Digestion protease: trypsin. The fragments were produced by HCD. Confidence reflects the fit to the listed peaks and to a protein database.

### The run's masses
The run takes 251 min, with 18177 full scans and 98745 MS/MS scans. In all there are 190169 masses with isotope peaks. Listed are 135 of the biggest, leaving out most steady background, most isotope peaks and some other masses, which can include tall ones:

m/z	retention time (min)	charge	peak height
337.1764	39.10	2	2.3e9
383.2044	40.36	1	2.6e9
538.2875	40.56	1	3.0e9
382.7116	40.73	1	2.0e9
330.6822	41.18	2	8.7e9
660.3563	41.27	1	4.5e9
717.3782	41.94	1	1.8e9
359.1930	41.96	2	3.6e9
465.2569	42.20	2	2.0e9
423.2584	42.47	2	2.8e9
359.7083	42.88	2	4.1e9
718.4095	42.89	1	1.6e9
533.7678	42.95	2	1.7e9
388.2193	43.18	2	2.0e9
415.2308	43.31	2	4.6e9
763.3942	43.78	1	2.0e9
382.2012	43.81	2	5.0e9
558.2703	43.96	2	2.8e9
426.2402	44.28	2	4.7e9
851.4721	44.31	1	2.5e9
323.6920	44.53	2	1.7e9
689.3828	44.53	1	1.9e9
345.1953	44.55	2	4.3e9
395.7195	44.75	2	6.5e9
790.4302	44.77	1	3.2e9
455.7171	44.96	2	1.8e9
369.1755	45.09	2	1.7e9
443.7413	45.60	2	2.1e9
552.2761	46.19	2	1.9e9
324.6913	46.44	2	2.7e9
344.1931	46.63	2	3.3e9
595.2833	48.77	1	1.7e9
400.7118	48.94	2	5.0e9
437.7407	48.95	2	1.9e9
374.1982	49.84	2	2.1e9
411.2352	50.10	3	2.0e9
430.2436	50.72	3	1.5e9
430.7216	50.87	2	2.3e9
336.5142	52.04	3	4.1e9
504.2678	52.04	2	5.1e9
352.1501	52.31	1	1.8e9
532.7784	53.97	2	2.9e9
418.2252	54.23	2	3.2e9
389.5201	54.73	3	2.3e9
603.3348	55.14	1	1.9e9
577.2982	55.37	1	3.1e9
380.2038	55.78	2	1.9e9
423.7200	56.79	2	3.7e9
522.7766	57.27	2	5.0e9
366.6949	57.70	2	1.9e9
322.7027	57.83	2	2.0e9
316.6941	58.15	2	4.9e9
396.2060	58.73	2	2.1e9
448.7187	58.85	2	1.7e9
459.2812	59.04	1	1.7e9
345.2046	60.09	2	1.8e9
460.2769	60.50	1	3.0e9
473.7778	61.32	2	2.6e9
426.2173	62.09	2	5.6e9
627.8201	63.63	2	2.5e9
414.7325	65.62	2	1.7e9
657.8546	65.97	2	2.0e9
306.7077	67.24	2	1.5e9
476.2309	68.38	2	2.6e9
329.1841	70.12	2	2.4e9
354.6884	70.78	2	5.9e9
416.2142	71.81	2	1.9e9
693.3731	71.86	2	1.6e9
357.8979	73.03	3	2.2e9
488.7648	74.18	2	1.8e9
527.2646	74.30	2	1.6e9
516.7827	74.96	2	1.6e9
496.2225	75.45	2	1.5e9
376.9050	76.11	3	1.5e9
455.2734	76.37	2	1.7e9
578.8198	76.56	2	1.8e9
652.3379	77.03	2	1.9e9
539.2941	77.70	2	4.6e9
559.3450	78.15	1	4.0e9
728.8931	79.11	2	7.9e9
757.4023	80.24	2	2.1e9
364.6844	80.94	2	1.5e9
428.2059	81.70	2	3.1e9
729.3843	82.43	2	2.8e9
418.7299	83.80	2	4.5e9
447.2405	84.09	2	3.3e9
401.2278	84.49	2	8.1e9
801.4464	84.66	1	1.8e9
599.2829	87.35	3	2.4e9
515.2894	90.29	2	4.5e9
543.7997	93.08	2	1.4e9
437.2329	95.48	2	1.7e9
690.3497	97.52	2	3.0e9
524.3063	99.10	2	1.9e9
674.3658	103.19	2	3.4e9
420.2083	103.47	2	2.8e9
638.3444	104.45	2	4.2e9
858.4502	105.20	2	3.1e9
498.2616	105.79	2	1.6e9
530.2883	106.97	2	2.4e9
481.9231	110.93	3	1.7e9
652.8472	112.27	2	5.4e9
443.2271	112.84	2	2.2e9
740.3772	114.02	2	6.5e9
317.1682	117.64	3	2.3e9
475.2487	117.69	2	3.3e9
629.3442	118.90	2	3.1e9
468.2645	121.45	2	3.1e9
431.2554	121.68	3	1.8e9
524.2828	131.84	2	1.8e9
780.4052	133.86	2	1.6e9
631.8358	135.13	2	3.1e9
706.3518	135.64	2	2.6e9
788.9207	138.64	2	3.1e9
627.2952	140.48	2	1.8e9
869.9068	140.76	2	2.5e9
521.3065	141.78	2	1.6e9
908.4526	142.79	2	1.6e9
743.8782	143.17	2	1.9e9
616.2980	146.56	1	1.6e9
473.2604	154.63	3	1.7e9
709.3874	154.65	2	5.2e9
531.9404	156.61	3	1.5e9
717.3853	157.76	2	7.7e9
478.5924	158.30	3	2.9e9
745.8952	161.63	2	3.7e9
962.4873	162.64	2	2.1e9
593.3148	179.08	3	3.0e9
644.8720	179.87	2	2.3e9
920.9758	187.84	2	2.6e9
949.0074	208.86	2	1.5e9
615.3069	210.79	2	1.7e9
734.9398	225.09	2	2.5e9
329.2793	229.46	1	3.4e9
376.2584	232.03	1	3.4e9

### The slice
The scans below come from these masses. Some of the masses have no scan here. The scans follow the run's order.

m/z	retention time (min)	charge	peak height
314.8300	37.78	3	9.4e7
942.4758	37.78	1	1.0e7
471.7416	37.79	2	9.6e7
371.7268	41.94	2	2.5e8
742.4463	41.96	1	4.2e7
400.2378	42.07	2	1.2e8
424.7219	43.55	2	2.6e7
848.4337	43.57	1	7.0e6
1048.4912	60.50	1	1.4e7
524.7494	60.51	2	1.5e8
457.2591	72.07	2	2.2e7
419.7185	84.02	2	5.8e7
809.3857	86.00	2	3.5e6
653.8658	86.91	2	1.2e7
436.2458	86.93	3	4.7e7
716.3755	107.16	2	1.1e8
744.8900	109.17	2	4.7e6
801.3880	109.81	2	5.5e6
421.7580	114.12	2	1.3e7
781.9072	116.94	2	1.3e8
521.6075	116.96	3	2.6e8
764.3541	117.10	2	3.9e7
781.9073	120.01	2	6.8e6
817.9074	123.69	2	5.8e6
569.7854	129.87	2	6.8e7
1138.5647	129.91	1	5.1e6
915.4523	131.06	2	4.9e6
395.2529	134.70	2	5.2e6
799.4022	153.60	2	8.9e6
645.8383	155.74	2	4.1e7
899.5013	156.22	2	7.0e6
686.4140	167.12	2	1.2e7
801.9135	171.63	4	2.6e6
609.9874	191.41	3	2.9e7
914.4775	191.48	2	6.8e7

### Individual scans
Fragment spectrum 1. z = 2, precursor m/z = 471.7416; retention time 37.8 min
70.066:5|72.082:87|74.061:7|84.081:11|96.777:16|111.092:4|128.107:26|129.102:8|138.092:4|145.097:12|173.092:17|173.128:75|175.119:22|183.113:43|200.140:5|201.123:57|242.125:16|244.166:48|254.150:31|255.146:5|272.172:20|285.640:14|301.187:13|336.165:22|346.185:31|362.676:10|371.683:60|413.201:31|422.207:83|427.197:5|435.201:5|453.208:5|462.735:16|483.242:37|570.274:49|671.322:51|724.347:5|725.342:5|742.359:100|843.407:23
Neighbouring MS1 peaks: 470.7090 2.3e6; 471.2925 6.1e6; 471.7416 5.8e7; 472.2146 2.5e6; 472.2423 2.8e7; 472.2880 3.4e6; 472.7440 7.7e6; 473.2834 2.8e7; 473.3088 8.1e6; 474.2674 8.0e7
Call: VTATSHGNR
P(correct): 99%
Other contenders: none close
Peak assignments:
m/z 72.082: imm(V)
m/z 74.061: imm(T)
m/z 145.097: internal TA-CO
m/z 173.092: internal TA
m/z 173.128: a2
m/z 175.119: y1
m/z 183.113: b2-H2O
m/z 201.123: b2
m/z 242.125: y4 2+
m/z 244.166: a3
m/z 254.150: b3-H2O
m/z 285.640: y5 2+
m/z 336.165: y6 2+
m/z 346.185: y3
m/z 362.676: y7-H2O 2+
m/z 371.683: y7 2+
m/z 413.201: y8-H2O 2+
m/z 422.207: y8 2+
m/z 462.735: precursor-H2O 2+
m/z 483.242: y4
m/z 570.274: y5
m/z 671.322: y6
m/z 724.347: y7-H2O
m/z 742.359: y7
m/z 843.407: y8

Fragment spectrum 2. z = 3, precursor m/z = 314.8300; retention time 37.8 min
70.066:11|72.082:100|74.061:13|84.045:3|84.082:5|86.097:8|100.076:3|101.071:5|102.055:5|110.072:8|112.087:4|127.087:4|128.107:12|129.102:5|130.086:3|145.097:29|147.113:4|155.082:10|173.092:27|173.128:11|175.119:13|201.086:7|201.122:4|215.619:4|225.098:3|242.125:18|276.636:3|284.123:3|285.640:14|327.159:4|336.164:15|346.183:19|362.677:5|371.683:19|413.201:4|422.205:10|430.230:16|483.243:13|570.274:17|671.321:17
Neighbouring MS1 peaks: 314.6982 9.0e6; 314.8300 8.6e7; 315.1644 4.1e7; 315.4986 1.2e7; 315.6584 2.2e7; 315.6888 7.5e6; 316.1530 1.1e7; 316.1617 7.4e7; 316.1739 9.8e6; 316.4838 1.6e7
Same neutral mass as scan 1, in a different charge state and at about the same time. Shared peaks include that scan's y4, y4 2+, y5, y5 2+, y6, y6 2+, y7 2+ and y8 2+.
Call: VTATSHGNR
P(correct): 99%
Other contenders: none close
Peak assignments:
m/z 72.082: imm(V)
m/z 74.061: imm(T)
m/z 110.072: imm(H)
m/z 112.087: imm(R-NH3)
m/z 145.097: internal TA-CO
m/z 155.082: internal TA-H2O
m/z 173.092: internal TA
m/z 173.128: a2
m/z 175.119: y1
m/z 201.122: b2
m/z 225.098: internal SH
m/z 242.125: y4 2+
m/z 276.636: y5-H2O 2+
m/z 285.640: y5 2+
m/z 327.159: y6-H2O 2+
m/z 336.164: y6 2+
m/z 346.183: y3
m/z 362.677: y7-H2O 2+
m/z 371.683: y7 2+
m/z 413.201: y8-H2O 2+
m/z 422.205: y8 2+
m/z 483.243: y4
m/z 570.274: y5
m/z 671.321: y6

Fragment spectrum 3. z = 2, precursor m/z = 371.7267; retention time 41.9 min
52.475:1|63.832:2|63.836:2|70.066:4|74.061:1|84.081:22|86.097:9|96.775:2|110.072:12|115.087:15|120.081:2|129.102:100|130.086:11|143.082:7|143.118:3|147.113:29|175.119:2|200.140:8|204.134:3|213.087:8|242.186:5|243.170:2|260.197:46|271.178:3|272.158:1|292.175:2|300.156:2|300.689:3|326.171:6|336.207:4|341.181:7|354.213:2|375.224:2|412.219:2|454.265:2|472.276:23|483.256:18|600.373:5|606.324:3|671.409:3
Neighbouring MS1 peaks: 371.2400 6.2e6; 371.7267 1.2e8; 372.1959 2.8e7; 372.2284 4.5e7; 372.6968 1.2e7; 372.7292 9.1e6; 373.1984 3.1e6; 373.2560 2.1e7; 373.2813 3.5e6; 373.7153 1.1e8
Call: AAKPDIK
P(correct): 99%
Other contenders: none close
Peak assignments:
m/z 70.066: imm(P)
m/z 84.081: imm(K-NH3)
m/z 86.097: imm(L/I)
m/z 115.087: a2
m/z 129.102: y1-H2O
m/z 130.086: y1-NH3
m/z 143.082: b2
m/z 147.113: y1
m/z 200.140: internal AK
m/z 213.087: internal PD
m/z 242.186: y2-H2O
m/z 243.170: y2-NH3
m/z 260.197: y2
m/z 271.178: b3
m/z 292.175: y5-NH3 2+
m/z 300.689: y5 2+
m/z 326.171: internal PDI
m/z 336.207: y6 2+
m/z 341.181: internal KPD
m/z 375.224: y3
m/z 412.219: internal AKPD
m/z 454.265: y4-H2O
m/z 472.276: y4
m/z 483.256: b5
m/z 600.373: y5
m/z 671.409: y6

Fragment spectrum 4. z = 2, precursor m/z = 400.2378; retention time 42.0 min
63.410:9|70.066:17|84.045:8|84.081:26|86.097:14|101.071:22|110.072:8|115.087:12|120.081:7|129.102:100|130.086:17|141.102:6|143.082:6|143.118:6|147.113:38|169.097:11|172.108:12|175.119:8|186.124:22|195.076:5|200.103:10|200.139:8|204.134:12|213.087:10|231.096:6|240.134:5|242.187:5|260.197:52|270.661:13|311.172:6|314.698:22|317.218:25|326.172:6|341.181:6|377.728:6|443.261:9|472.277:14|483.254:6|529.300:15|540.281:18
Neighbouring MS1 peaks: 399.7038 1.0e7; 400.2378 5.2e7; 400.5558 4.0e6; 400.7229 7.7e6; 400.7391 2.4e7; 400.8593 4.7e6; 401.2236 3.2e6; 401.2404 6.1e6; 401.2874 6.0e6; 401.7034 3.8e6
Relative to scan 3, this peptide measures about 57.02 Da heavier. Recurring here: scan 3's y1, y2 and y4. Moved by the same mass: that scan's b2 to 200.103, b5 to 540.281.
Call: [Carbamidomethyl]-AAKPDIK
P(correct): 60%
Other contenders: anything else, 40%
Peak assignments:
m/z 70.066: imm(P)
m/z 84.081: imm(K-NH3)
m/z 86.097: imm(L/I)
m/z 101.071: a1
m/z 129.102: y1-H2O
m/z 130.086: y1-NH3
m/z 147.113: y1
m/z 172.108: a2
m/z 200.103: b2
m/z 242.187: y2-H2O
m/z 260.197: y2
m/z 311.172: b3-NH3
m/z 326.172: internal PDI
m/z 341.181: internal KPD
m/z 472.277: y4
m/z 540.281: b5

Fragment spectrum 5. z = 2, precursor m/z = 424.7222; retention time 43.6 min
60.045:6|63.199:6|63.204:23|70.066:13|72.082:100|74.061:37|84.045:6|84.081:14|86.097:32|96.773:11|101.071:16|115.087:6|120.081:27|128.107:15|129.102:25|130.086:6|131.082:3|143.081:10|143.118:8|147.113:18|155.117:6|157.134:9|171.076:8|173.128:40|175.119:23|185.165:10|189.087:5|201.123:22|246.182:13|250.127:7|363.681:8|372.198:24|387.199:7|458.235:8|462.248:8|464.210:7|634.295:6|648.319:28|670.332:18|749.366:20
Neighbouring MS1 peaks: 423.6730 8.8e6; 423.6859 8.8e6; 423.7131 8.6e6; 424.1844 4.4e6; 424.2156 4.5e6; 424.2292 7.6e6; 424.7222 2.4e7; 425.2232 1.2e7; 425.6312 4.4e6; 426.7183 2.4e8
Call: VTGETDVK
P(correct): 99%
Other contenders: none close
Peak assignments:
m/z 72.082: imm(V)
m/z 74.061: imm(T)
m/z 84.045: imm(E-H2O)
m/z 84.081: imm(K-NH3)
m/z 129.102: y1-H2O
m/z 130.086: y1-NH3
m/z 147.113: y1
m/z 173.128: a2
m/z 201.123: b2
m/z 246.182: y2
m/z 648.319: y6
m/z 749.366: y7

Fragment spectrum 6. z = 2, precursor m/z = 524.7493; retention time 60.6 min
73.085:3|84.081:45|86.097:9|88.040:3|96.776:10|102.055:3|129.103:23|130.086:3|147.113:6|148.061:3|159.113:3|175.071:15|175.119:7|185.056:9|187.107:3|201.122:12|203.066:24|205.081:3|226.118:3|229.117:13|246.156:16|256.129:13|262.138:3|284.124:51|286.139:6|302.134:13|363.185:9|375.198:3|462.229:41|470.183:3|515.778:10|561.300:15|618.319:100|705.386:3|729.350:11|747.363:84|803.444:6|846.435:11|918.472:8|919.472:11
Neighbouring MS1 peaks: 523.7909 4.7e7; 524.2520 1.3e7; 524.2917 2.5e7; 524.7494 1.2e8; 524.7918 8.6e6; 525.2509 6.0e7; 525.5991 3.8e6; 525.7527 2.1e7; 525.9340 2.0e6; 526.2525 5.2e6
Call: DSVEGVSEAR
P(correct): 99%
Other contenders: none close
Peak assignments:
m/z 88.040: a1
m/z 102.055: imm(E)
m/z 159.113: internal SV-CO
m/z 175.071: a2
m/z 175.119: y1
m/z 185.056: b2-H2O
m/z 187.107: internal SV
m/z 201.122: internal VE-CO
m/z 203.066: b2
m/z 229.117: internal VE
m/z 246.156: y2
m/z 284.124: b3-H2O
m/z 286.139: internal VEG
m/z 302.134: b3
m/z 375.198: y3
m/z 462.229: y4
m/z 470.183: b5-H2O
m/z 561.300: y5
m/z 618.319: y6
m/z 729.350: y7-H2O
m/z 747.363: y7
m/z 846.435: y8

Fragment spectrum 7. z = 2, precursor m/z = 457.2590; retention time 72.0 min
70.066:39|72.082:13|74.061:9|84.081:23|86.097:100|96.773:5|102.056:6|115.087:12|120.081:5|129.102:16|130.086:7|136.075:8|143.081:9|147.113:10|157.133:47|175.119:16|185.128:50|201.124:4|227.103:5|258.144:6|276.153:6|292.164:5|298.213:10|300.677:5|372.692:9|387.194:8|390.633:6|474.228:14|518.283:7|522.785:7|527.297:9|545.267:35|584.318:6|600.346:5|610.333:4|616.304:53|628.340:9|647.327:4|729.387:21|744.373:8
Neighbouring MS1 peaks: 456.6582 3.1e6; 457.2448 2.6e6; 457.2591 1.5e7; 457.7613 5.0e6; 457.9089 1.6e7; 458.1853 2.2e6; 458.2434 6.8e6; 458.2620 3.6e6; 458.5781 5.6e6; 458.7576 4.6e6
Call: ALIAASPDR
P(correct): 99%
Other contenders: none close
Peak assignments:
m/z 70.066: imm(P)
m/z 86.097: imm(L/I)
m/z 115.087: internal AA-CO
m/z 143.081: internal AA
m/z 157.133: a2
m/z 175.119: y1
m/z 185.128: b2
m/z 298.213: b3
m/z 387.194: y3
m/z 474.228: y4
m/z 545.267: y5
m/z 616.304: y6
m/z 729.387: y7

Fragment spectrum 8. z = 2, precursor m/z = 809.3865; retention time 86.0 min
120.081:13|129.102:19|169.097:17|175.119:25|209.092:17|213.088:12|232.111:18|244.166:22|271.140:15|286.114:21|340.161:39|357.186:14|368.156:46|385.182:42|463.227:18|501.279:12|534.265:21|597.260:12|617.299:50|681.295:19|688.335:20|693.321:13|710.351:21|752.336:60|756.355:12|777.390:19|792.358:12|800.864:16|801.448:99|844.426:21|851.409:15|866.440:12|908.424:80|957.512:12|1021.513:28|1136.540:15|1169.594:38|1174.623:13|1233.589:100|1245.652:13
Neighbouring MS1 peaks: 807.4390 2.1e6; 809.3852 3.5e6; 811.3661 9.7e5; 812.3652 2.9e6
Call: VGGGNPDLGVAM[Oxidation]ASSNR
P(correct): 99%
Other contenders: none close
Peak assignments:
m/z 129.102: a2
m/z 175.119: y1
m/z 213.088: internal PD
m/z 271.140: b4
m/z 286.114: internal GGGN
m/z 357.186: a5
m/z 368.156: b5-NH3
m/z 385.182: b5
m/z 463.227: y4
m/z 534.265: y5
m/z 597.260: b7
m/z 617.299: y12 2+
m/z 681.295: y6
m/z 688.335: y7-CH4SO
m/z 693.321: b8-NH3
m/z 710.351: b8
m/z 752.336: y7
m/z 777.390: precursor-CH4SO 2+
m/z 800.864: precursor-NH3 2+
m/z 844.426: y9-CH4SO
m/z 851.409: y8
m/z 866.440: b10
m/z 908.424: y9
m/z 957.512: y10-CH4SO
m/z 1021.513: y10
m/z 1136.540: y11
m/z 1169.594: y12-CH4SO
m/z 1233.589: y12

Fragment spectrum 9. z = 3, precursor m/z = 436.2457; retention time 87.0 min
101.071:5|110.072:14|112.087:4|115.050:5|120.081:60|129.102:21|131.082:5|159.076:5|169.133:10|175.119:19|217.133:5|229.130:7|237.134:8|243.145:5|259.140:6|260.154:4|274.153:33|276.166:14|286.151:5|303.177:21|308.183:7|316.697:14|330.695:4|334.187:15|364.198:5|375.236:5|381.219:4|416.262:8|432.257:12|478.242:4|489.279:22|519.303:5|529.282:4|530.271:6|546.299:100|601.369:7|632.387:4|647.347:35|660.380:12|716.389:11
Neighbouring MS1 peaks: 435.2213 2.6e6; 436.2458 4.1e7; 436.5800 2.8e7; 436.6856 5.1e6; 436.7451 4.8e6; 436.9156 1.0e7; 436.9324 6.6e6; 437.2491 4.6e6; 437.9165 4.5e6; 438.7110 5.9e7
Call: PVHVNITGGGVTR
P(correct): 99%
Other contenders: none close
Peak assignments:
m/z 110.072: imm(H)
m/z 112.087: imm(R-NH3)
m/z 115.050: internal GG
m/z 131.082: internal TG-CO
m/z 159.076: internal TG
m/z 169.133: a2
m/z 175.119: y1
m/z 217.133: b4 2+
m/z 237.134: internal VH
m/z 259.140: y2-NH3
m/z 274.153: b5 2+
m/z 276.166: y2
m/z 330.695: b6 2+
m/z 334.187: b3
m/z 375.236: y3
m/z 381.219: b7 2+
m/z 432.257: y4
m/z 489.279: y5
m/z 530.271: b5-NH3
m/z 546.299: y6
m/z 632.387: a6
m/z 647.347: y7
m/z 660.380: b6

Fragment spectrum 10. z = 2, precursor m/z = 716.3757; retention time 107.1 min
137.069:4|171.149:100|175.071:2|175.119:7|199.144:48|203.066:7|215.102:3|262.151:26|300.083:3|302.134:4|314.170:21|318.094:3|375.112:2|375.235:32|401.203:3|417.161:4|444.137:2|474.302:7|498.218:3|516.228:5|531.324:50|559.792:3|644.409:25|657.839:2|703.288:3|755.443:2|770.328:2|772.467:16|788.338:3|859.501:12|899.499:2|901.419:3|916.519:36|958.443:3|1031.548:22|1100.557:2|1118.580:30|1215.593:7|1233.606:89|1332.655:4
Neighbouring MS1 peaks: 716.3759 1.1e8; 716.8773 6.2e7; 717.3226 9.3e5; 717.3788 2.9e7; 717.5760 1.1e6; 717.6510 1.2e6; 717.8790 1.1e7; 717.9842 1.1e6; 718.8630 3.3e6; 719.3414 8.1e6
Call: VVDSDGSQLGVISR
P(correct): 99%
Other contenders: none close
Peak assignments:
m/z 171.149: a2
m/z 175.071: internal DS-CO
m/z 175.119: y1
m/z 199.144: b2
m/z 203.066: internal DS
m/z 215.102: internal VD
m/z 262.151: y2
m/z 300.083: internal DSD-H2O
m/z 302.134: internal VDS
m/z 314.170: b3
m/z 318.094: internal DSD
m/z 375.112: internal DSDG
m/z 375.235: y3
m/z 401.203: b4
m/z 417.161: internal VDSD
m/z 474.302: y4
m/z 498.218: b5-H2O
m/z 516.228: b5
m/z 531.324: y5
m/z 559.792: y11 2+
m/z 644.409: y6
m/z 657.839: y13-H2O 2+
m/z 755.443: y7-NH3
m/z 770.328: b8-H2O
m/z 772.467: y7
m/z 788.338: b8
m/z 859.501: y8
m/z 899.499: y9-NH3
m/z 901.419: b9
m/z 916.519: y9
m/z 958.443: b10
m/z 1031.548: y10
m/z 1118.580: y11
m/z 1215.593: y12-H2O
m/z 1233.606: y12

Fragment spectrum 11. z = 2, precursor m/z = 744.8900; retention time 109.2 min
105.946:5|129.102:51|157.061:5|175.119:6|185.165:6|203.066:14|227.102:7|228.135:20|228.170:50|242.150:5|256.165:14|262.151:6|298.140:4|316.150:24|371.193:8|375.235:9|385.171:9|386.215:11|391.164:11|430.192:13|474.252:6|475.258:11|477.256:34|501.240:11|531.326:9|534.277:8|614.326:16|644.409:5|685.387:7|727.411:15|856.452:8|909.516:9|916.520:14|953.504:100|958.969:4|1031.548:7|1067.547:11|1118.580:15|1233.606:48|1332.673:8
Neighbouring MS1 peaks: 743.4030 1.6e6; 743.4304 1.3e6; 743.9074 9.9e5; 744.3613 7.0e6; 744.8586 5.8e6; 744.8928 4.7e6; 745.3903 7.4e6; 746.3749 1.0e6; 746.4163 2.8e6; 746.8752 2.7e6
Relative to scan 10, this peptide measures about 57.03 Da heavier. Shared peaks include scan 10's y2, y3, y5, y6, y9, y10, y11 and y12. Shifted by that mass: that scan's b2 to 256.165, b3 to 371.193.
Call: [Carbamidomethyl]-VVDSDGSQLGVISR
P(correct): 80%
Other contenders: anything else, 20%
Peak assignments:
m/z 129.102: a1
m/z 175.119: y1
m/z 203.066: internal DS
m/z 228.170: a2
m/z 242.150: internal QL
m/z 256.165: b2
m/z 262.151: y2
m/z 371.193: b3
m/z 375.235: y3
m/z 531.326: y5
m/z 644.409: y6
m/z 916.520: y9
m/z 1031.548: y10
m/z 1118.580: y11
m/z 1233.606: y12
m/z 1332.673: y13

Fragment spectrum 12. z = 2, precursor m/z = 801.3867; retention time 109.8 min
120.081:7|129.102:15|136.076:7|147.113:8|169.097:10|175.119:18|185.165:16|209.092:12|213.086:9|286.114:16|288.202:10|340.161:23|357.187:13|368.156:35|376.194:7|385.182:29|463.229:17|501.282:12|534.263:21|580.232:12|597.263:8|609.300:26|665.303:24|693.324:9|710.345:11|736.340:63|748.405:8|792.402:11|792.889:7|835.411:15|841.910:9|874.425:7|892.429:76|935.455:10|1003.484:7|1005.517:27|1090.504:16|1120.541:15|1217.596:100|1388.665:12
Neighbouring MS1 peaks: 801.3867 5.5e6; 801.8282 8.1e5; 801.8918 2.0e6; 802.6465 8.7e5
Relative to scan 8, the neutral mass is about 16.00 Da lighter. Shared peaks include that scan's b5, b7, b8, y1, y4 and y5. Shifted by that mass: that scan's y6 to 665.303, y7 to 736.340, y8 to 835.411, y9 to 892.429, y10 to 1005.517.
Call: VGGGNPDLGVAMASSNR
P(correct): 99%
Other contenders: none close
Peak assignments:
m/z 129.102: a2
m/z 175.119: y1
m/z 213.086: internal PD
m/z 286.114: internal GGGN
m/z 357.187: a5
m/z 368.156: b5-NH3
m/z 376.194: y3
m/z 385.182: b5
m/z 463.229: y4
m/z 534.263: y5
m/z 580.232: b7-NH3
m/z 597.263: b7
m/z 609.300: y12 2+
m/z 665.303: y6
m/z 693.324: b8-NH3
m/z 710.345: b8
m/z 736.340: y7
m/z 835.411: y8
m/z 874.425: y9-H2O
m/z 892.429: y9
m/z 1005.517: y10
m/z 1120.541: y11
m/z 1217.596: y12
m/z 1388.665: y14

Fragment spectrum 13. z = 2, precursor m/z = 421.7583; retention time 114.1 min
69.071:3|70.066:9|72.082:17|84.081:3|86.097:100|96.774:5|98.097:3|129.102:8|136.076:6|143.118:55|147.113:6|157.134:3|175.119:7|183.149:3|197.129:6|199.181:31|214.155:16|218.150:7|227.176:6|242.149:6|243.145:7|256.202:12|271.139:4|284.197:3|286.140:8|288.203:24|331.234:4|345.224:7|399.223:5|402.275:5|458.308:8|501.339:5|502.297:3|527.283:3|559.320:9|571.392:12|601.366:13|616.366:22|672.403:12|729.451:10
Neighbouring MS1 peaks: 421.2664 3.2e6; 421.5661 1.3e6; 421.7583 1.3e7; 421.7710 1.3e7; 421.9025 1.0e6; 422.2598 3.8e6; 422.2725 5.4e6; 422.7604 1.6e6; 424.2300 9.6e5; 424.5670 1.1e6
Call: VAIVGDIR
P(correct): 65%
Other contenders: anything else, 35%
Peak assignments:
m/z 72.082: imm(V)
m/z 86.097: imm(L/I)
m/z 143.118: a2
m/z 175.119: y1
m/z 256.202: a3
m/z 284.197: b3
m/z 286.140: internal GDI
m/z 288.203: y2
m/z 559.320: y5
m/z 672.403: y6
Probable co-eluting peptide: ILDVALAK (2+, m/z 421.77): y1 147.113, y2 218.150, b2 227.176, y3 331.234, y5 501.339, y6 616.366, y7 729.451

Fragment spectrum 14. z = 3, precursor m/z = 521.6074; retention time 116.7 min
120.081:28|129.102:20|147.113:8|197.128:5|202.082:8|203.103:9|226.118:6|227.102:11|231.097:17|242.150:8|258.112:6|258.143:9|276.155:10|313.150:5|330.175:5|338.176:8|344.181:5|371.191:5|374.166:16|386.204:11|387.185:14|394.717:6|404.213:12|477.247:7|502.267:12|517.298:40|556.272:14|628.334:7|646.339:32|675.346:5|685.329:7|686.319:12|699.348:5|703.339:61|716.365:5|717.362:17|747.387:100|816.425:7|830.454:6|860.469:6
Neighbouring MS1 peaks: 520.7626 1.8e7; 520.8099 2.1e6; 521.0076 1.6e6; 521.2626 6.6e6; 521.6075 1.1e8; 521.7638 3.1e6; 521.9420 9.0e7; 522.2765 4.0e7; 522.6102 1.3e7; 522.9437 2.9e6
Call: SNKPEFITEIQEK
P(correct): 99%
Other contenders: none close
Peak assignments:
m/z 120.081: imm(F)
m/z 129.102: y1-H2O
m/z 147.113: y1
m/z 202.082: b2
m/z 203.103: internal TE-CO
m/z 227.102: internal PE
m/z 231.097: internal TE
m/z 242.150: internal IQ
m/z 258.143: y2-H2O
m/z 276.155: y2
m/z 313.150: b3-NH3
m/z 330.175: b3
m/z 344.181: internal ITE
m/z 371.191: internal EIQ
m/z 386.204: y3-H2O
m/z 387.185: y3-NH3
m/z 404.213: y3
m/z 502.267: internal KPEF
m/z 517.298: y4
m/z 556.272: b5
m/z 628.334: y5-H2O
m/z 646.339: y5
m/z 675.346: a6
m/z 685.329: b6-H2O
m/z 686.319: b6-NH3
m/z 703.339: b6
m/z 747.387: y6
m/z 816.425: b7
m/z 860.469: y7

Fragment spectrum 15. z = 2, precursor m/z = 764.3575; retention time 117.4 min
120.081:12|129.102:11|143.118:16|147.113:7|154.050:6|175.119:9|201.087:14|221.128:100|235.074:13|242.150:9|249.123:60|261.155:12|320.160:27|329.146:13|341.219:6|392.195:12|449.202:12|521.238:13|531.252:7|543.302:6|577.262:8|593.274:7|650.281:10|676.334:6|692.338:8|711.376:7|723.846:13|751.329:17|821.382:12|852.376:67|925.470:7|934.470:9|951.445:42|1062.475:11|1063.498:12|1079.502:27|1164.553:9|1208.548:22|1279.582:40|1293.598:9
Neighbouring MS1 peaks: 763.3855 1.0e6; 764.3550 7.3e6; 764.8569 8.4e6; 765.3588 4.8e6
Call: TFAEQVTTEEMNK
P(correct): 99%
Other contenders: none close
Peak assignments:
m/z 120.081: imm(F)
m/z 129.102: y1-H2O
m/z 147.113: y1
m/z 201.087: internal AE
m/z 221.128: a2
m/z 249.123: b2
m/z 261.155: y2
m/z 320.160: b3
m/z 329.146: internal AEQ
m/z 392.195: y3
m/z 449.202: b4
m/z 521.238: y4
m/z 531.252: y9-H2O 2+
m/z 577.262: b5
m/z 650.281: y5
m/z 676.334: b6
m/z 751.329: y6
m/z 852.376: y7
m/z 951.445: y8
m/z 1062.475: y9-NH3
m/z 1079.502: y9
m/z 1208.548: y10
m/z 1279.582: y11
Probable co-eluting peptide: SM[Oxidation]ETELEVTEGMR (2+, m/z 764.34): y1 175.119, b2 235.074, y5 593.274, y6 692.338, y7 821.382, y8 934.470, y10 1164.553, y11 1293.598

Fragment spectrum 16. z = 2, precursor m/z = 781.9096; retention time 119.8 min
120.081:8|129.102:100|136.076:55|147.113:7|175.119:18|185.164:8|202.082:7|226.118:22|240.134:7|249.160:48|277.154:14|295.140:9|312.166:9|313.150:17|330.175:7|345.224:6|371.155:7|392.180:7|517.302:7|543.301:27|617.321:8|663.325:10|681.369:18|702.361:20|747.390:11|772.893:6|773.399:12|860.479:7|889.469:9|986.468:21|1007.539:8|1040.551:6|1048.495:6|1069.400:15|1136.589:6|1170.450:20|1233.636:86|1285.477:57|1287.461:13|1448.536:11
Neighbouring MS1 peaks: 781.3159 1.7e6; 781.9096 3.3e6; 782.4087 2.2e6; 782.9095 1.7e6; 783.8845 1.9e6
Same neutral mass as scan 14, in a different charge state, but 3 min later. Shared peaks include that scan's b2, b3, y1, y4, y6 and y7.
Call: SNKPEFITEIQEK
P(correct): 99%
Other contenders: none close
Peak assignments:
m/z 120.081: imm(F)
m/z 129.102: y1-H2O
m/z 147.113: y1
m/z 202.082: b2
m/z 312.166: b3-H2O
m/z 313.150: b3-NH3
m/z 330.175: b3
m/z 517.302: y4
m/z 617.321: y10 2+
m/z 681.369: y11 2+
m/z 747.390: y6
m/z 772.893: precursor-H2O 2+
m/z 773.399: precursor-NH3 2+
m/z 860.479: y7
m/z 1007.539: y8
m/z 1136.589: y9
m/z 1233.636: y10

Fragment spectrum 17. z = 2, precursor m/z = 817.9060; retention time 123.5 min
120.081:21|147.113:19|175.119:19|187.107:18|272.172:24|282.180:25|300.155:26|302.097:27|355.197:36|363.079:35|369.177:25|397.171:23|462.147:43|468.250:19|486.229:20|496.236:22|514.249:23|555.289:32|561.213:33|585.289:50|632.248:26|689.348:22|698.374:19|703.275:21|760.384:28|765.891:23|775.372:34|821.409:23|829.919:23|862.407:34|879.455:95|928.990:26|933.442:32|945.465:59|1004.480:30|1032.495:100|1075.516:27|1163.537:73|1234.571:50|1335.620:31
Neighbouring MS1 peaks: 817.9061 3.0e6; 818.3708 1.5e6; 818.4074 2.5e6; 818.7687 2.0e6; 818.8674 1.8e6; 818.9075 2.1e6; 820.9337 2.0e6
Call: VSLTAMSGQANEGELK
P(correct): 99%
Other contenders: none close
Peak assignments:
m/z 147.113: y1
m/z 187.107: b2
m/z 282.180: b3-H2O
m/z 300.155: internal GEL
m/z 689.348: y6
m/z 760.384: y7
m/z 945.465: y9
m/z 1032.495: y10
m/z 1163.537: y11
m/z 1234.571: y12
m/z 1335.620: y13

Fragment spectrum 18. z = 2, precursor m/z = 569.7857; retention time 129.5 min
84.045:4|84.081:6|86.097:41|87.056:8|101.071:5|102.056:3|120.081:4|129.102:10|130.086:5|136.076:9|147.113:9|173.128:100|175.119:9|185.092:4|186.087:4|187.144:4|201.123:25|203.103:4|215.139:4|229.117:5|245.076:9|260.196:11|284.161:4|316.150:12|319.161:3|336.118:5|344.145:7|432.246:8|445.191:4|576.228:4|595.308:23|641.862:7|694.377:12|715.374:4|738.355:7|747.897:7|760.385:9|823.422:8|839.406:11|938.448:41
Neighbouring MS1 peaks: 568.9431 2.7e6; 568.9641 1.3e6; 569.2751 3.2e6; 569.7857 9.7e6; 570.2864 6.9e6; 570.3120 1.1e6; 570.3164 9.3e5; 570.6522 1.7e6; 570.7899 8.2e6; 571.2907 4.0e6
Call: SLDEVYGDLK
P(correct): 99%
Other contenders: none close
Peak assignments:
m/z 84.045: imm(E-H2O)
m/z 84.081: imm(K-NH3)
m/z 86.097: imm(L/I)
m/z 102.056: imm(E)
m/z 129.102: y1-H2O
m/z 130.086: y1-NH3
m/z 136.076: imm(Y)
m/z 147.113: y1
m/z 173.128: a2
m/z 201.123: b2
m/z 229.117: internal LD
m/z 245.076: internal DE
m/z 260.196: y2
m/z 316.150: b3
m/z 336.118: internal YGD
m/z 344.145: internal DEV
m/z 432.246: y4
m/z 445.191: b4
m/z 595.308: y5
m/z 694.377: y6
m/z 823.422: y7
m/z 938.448: y8

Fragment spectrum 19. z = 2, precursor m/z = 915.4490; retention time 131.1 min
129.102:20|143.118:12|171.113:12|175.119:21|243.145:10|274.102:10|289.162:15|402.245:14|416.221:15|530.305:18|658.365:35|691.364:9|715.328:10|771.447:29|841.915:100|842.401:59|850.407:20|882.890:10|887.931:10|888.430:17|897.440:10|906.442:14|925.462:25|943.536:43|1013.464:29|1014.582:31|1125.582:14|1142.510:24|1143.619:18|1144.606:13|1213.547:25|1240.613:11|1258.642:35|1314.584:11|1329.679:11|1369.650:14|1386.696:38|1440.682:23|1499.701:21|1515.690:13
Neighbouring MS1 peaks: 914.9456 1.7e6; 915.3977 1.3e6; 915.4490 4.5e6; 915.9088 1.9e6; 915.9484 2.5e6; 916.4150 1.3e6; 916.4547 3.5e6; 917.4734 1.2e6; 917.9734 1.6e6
Call: AVSGEGADEATALQQLNR
P(correct): 99%
Other contenders: none close
Peak assignments:
m/z 143.118: a2
m/z 171.113: b2
m/z 175.119: y1
m/z 274.102: internal SGE
m/z 289.162: y2
m/z 402.245: y3
m/z 530.305: y4
m/z 658.365: y5
m/z 771.447: y6
m/z 906.442: precursor-H2O 2+
m/z 943.536: y8
m/z 1014.582: y9
m/z 1143.619: y10
m/z 1258.642: y11
m/z 1329.679: y12
m/z 1386.696: y13

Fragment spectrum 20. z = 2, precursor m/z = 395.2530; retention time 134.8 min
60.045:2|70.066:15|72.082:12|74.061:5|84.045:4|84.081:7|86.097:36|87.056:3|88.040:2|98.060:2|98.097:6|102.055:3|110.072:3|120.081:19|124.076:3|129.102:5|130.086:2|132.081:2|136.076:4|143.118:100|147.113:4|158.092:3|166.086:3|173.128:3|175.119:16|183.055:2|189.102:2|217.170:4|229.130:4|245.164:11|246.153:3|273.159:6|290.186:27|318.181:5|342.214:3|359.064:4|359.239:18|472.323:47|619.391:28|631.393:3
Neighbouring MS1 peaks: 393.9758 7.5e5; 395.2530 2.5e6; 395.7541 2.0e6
Call: FLGILAR
P(correct): 40%
Other contenders: anything else, 60%
Peak assignments:
m/z 86.097: imm(L/I)
m/z 120.081: imm(F)
m/z 158.092: y1-NH3
m/z 175.119: y1
m/z 229.130: y2-NH3
m/z 246.153: y2
m/z 290.186: a3
m/z 318.181: b3
m/z 342.214: y3-NH3
m/z 359.239: y3
m/z 472.323: y4

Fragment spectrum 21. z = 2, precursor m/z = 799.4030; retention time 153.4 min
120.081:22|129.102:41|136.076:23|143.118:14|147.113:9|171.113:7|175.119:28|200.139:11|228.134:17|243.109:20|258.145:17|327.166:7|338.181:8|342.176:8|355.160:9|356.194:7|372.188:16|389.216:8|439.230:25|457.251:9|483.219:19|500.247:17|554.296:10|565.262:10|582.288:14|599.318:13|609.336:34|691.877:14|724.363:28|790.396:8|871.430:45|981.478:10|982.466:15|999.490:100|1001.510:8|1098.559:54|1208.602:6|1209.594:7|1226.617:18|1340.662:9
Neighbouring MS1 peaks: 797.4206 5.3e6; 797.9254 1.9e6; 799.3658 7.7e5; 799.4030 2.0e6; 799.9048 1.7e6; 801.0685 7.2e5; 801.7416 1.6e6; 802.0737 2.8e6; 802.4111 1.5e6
Call: SGLNQVQFDGITYR
P(correct): 99%
Other contenders: none close
Peak assignments:
m/z 120.081: imm(F)
m/z 136.076: imm(Y)
m/z 143.118: internal GL-CO
m/z 171.113: internal GL
m/z 175.119: y1
m/z 200.139: internal LN-CO
m/z 228.134: internal LN
m/z 243.109: internal NQ
m/z 258.145: b3
m/z 338.181: y2
m/z 342.176: internal NQV
m/z 355.160: b4-NH3
m/z 356.194: internal LNQ
m/z 372.188: b4
m/z 439.230: y3
m/z 483.219: b5-NH3
m/z 500.247: b5
m/z 582.288: b6-NH3
m/z 599.318: b6
m/z 609.336: y5
m/z 724.363: y6
m/z 790.396: precursor-H2O 2+
m/z 871.430: y7
m/z 981.478: y8-H2O
m/z 982.466: y8-NH3
m/z 999.490: y8
m/z 1098.559: y9
m/z 1208.602: y10-H2O
m/z 1209.594: y10-NH3
m/z 1226.617: y10
m/z 1340.662: y11

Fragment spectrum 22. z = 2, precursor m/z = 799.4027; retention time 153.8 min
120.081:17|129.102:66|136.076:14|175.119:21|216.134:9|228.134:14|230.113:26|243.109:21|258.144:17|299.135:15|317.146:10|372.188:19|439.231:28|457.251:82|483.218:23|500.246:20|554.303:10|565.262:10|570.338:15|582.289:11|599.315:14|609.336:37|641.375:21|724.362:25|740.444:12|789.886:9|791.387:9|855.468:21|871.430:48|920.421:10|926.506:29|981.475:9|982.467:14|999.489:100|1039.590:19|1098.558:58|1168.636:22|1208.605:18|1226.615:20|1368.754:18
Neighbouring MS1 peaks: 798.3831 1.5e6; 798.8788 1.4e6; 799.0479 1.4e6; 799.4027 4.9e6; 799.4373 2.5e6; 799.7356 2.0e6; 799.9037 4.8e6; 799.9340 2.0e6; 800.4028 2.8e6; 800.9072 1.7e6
Same precursor as scan 21 and at about the same time. Recurring here: scan 21's y1, y3, y5, y6, y7, y8, y9 and y10.
Call: SGLNQVQFDGITYR
P(correct): 99%
Other contenders: none close
Peak assignments:
m/z 120.081: imm(F)
m/z 136.076: imm(Y)
m/z 175.119: y1
m/z 228.134: internal LN
m/z 243.109: internal NQ
m/z 258.144: b3
m/z 372.188: b4
m/z 439.231: y3
m/z 483.218: b5-NH3
m/z 500.246: b5
m/z 582.289: b6-NH3
m/z 599.315: b6
m/z 609.336: y5
m/z 724.362: y6
m/z 871.430: y7
m/z 981.475: y8-H2O
m/z 982.467: y8-NH3
m/z 999.489: y8
m/z 1098.558: y9
m/z 1208.605: y10-H2O
m/z 1226.615: y10

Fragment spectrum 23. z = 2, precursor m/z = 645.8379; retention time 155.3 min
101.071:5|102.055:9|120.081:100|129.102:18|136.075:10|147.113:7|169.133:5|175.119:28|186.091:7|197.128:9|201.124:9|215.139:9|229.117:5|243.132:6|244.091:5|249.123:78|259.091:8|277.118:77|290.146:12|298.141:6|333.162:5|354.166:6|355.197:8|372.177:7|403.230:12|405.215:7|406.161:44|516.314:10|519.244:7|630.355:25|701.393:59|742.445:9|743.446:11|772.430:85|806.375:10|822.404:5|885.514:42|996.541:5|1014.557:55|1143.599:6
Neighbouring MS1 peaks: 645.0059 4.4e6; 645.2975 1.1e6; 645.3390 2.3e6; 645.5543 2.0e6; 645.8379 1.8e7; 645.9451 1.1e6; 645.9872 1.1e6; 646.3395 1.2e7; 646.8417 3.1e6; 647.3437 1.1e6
Call: FEELAANLIDR
P(correct): 99%
Other contenders: none close
Peak assignments:
m/z 102.055: imm(E)
m/z 120.081: imm(F)
m/z 175.119: y1
m/z 201.124: internal ID-CO
m/z 215.139: internal EL-CO
m/z 229.117: internal ID
m/z 243.132: internal EL
m/z 249.123: a2
m/z 259.091: internal EE
m/z 277.118: b2
m/z 290.146: y2
m/z 354.166: internal EEL-H2O
m/z 372.177: internal EEL
m/z 403.230: y3
m/z 406.161: b3
m/z 516.314: y4
m/z 519.244: b4
m/z 630.355: y5
m/z 701.393: y6
m/z 772.430: y7
m/z 885.514: y8
m/z 996.541: y9-H2O
m/z 1014.557: y9
m/z 1143.599: y10

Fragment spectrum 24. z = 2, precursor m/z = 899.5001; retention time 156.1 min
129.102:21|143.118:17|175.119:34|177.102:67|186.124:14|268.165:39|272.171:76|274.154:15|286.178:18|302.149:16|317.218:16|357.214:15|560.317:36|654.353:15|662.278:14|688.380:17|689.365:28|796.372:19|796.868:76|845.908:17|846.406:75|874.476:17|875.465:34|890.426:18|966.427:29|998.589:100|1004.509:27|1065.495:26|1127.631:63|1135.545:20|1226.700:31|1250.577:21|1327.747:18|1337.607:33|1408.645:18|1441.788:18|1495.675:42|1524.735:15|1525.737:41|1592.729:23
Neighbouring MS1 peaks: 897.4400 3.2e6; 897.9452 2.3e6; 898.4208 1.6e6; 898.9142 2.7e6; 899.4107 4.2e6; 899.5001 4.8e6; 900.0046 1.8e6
Call: ATLANTVEPGDTVLVAVK
P(correct): 90%
Other contenders: none close
Peak assignments:
m/z 129.102: y1-H2O
m/z 268.165: b3-H2O
m/z 286.178: b3
m/z 317.218: y3
m/z 357.214: b4
m/z 998.589: y10
m/z 1127.631: y11
m/z 1226.700: y12
m/z 1327.747: y13
m/z 1441.788: y14

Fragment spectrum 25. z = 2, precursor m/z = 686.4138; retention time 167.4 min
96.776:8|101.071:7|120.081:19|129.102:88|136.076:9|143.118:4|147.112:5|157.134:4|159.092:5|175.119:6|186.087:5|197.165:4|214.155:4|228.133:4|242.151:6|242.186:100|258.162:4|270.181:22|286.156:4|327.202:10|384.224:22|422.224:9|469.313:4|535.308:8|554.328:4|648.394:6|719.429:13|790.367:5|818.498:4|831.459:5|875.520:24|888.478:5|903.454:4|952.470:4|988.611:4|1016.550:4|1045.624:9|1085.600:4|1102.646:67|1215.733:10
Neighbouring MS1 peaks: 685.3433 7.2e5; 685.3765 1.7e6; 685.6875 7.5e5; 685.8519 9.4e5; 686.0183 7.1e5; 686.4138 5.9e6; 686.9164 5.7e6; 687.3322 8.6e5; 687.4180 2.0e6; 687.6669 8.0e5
Call: [Carbamidomethyl]-VLGGLGVAIISTSK
P(correct): 85%
Other contenders: anything else, 15%
Peak assignments:
m/z 129.102: a1
m/z 147.112: y1
m/z 228.133: internal LGG
m/z 242.186: a2
m/z 270.181: b2
m/z 327.202: b3
m/z 384.224: b4
m/z 422.224: y4
m/z 535.308: y5
m/z 554.328: b6
m/z 648.394: y6
m/z 719.429: y7
m/z 818.498: y8
m/z 875.520: y9
m/z 988.611: y10
m/z 1045.624: y11
m/z 1102.646: y12
m/z 1215.733: y13

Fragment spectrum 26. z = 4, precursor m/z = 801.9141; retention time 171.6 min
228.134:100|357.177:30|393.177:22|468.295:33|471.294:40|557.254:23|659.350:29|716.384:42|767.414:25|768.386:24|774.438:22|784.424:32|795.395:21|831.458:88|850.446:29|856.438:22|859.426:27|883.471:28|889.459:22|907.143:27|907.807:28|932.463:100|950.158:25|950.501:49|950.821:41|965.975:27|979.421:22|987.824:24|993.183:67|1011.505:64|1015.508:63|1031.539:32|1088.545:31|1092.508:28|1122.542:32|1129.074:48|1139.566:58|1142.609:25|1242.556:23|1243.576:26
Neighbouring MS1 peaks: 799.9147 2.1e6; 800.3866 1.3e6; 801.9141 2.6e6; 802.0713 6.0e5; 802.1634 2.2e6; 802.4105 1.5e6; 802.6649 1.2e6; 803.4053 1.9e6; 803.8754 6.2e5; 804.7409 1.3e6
Call: [Carbamidomethyl]-GLEEAVTERPELLSGLNTVQGSVC[Carbamidomethyl]HPGVAK
P(correct): 35%
Other contenders: anything else, 65%
Peak assignments:
m/z 228.134: b2
m/z 357.177: b3
m/z 471.294: y5
m/z 557.254: b5
m/z 768.386: y7
m/z 850.446: y24 3+
m/z 883.471: y25 3+
m/z 907.143: y26 3+
m/z 950.158: y27 3+
m/z 950.501: y27 3+ 13C
m/z 993.183: y28 3+
m/z 1011.505: y10
m/z 1122.542: b10-NH3
m/z 1139.566: b10

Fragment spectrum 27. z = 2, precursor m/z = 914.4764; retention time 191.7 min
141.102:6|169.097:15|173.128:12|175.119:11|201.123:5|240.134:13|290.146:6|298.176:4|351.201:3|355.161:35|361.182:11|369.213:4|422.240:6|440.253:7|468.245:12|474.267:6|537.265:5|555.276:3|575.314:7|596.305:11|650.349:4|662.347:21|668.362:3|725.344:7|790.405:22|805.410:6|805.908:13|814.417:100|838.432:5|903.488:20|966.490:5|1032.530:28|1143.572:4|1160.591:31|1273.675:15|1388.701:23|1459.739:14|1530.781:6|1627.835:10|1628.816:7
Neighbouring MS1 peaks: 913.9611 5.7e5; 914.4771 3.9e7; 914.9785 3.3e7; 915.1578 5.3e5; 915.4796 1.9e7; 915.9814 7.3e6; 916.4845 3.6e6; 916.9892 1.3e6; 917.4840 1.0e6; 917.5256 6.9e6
Call: SLPAADLQELQSTLADR
P(correct): 99%
Other contenders: none close
Peak assignments:
m/z 141.102: internal PA-CO
m/z 169.097: internal PA
m/z 173.128: a2
m/z 175.119: y1
m/z 201.123: b2
m/z 240.134: internal PAA
m/z 290.146: y2
m/z 298.176: b3
m/z 351.201: b4-H2O
m/z 355.161: internal PAAD
m/z 361.182: y3
m/z 369.213: b4
m/z 422.240: b5-H2O
m/z 440.253: b5
m/z 468.245: internal PAADL
m/z 474.267: y4
m/z 537.265: b6-H2O
m/z 555.276: b6
m/z 575.314: y5
m/z 596.305: internal PAADLQ
m/z 650.349: b7-H2O
m/z 662.347: y6
m/z 668.362: b7
m/z 790.405: y7
m/z 805.410: y15-H2O 2+
m/z 805.908: y15-NH3 2+
m/z 814.417: y15 2+
m/z 903.488: y8
m/z 1032.530: y9
m/z 1143.572: y10-NH3
m/z 1160.591: y10
m/z 1273.675: y11
m/z 1388.701: y12
m/z 1459.739: y13
m/z 1530.781: y14
m/z 1627.835: y15

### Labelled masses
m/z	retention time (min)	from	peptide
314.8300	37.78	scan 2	VTATSHGNR
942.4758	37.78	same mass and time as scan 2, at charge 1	VTATSHGNR
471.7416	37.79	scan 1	VTATSHGNR
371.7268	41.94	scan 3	AAKPDIK
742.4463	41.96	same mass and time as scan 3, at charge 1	AAKPDIK
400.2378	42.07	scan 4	[Carbamidomethyl]-AAKPDIK (uncertain)
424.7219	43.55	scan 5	VTGETDVK
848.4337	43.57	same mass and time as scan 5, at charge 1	VTGETDVK
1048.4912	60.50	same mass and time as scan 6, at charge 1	DSVEGVSEAR
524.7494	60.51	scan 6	DSVEGVSEAR
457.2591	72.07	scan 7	ALIAASPDR
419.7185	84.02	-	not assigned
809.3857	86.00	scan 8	VGGGNPDLGVAM[Oxidation]ASSNR
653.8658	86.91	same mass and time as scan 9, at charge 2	PVHVNITGGGVTR
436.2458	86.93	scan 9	PVHVNITGGGVTR
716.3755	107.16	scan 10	VVDSDGSQLGVISR
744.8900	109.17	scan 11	[Carbamidomethyl]-VVDSDGSQLGVISR (uncertain)
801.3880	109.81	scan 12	VGGGNPDLGVAMASSNR
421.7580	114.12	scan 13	VAIVGDIR (uncertain)
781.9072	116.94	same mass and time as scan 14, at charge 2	SNKPEFITEIQEK
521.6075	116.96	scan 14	SNKPEFITEIQEK
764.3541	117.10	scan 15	TFAEQVTTEEMNK
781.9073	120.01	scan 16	SNKPEFITEIQEK
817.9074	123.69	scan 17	VSLTAMSGQANEGELK
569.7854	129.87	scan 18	SLDEVYGDLK
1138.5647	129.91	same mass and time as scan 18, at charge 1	SLDEVYGDLK
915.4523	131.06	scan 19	AVSGEGADEATALQQLNR
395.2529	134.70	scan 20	FLGILAR (only a guess)
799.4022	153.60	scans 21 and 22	SGLNQVQFDGITYR
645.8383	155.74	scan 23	FEELAANLIDR
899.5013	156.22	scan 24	ATLANTVEPGDTVLVAVK
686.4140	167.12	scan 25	[Carbamidomethyl]-VLGGLGVAIISTSK
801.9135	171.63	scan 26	[Carbamidomethyl]-GLEEAVTERPELLSGLNTVQGSVC[Carbamidomethyl]HPGVAK (only a guess)
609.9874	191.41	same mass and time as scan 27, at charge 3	SLPAADLQELQSTLADR
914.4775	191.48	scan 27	SLPAADLQELQSTLADR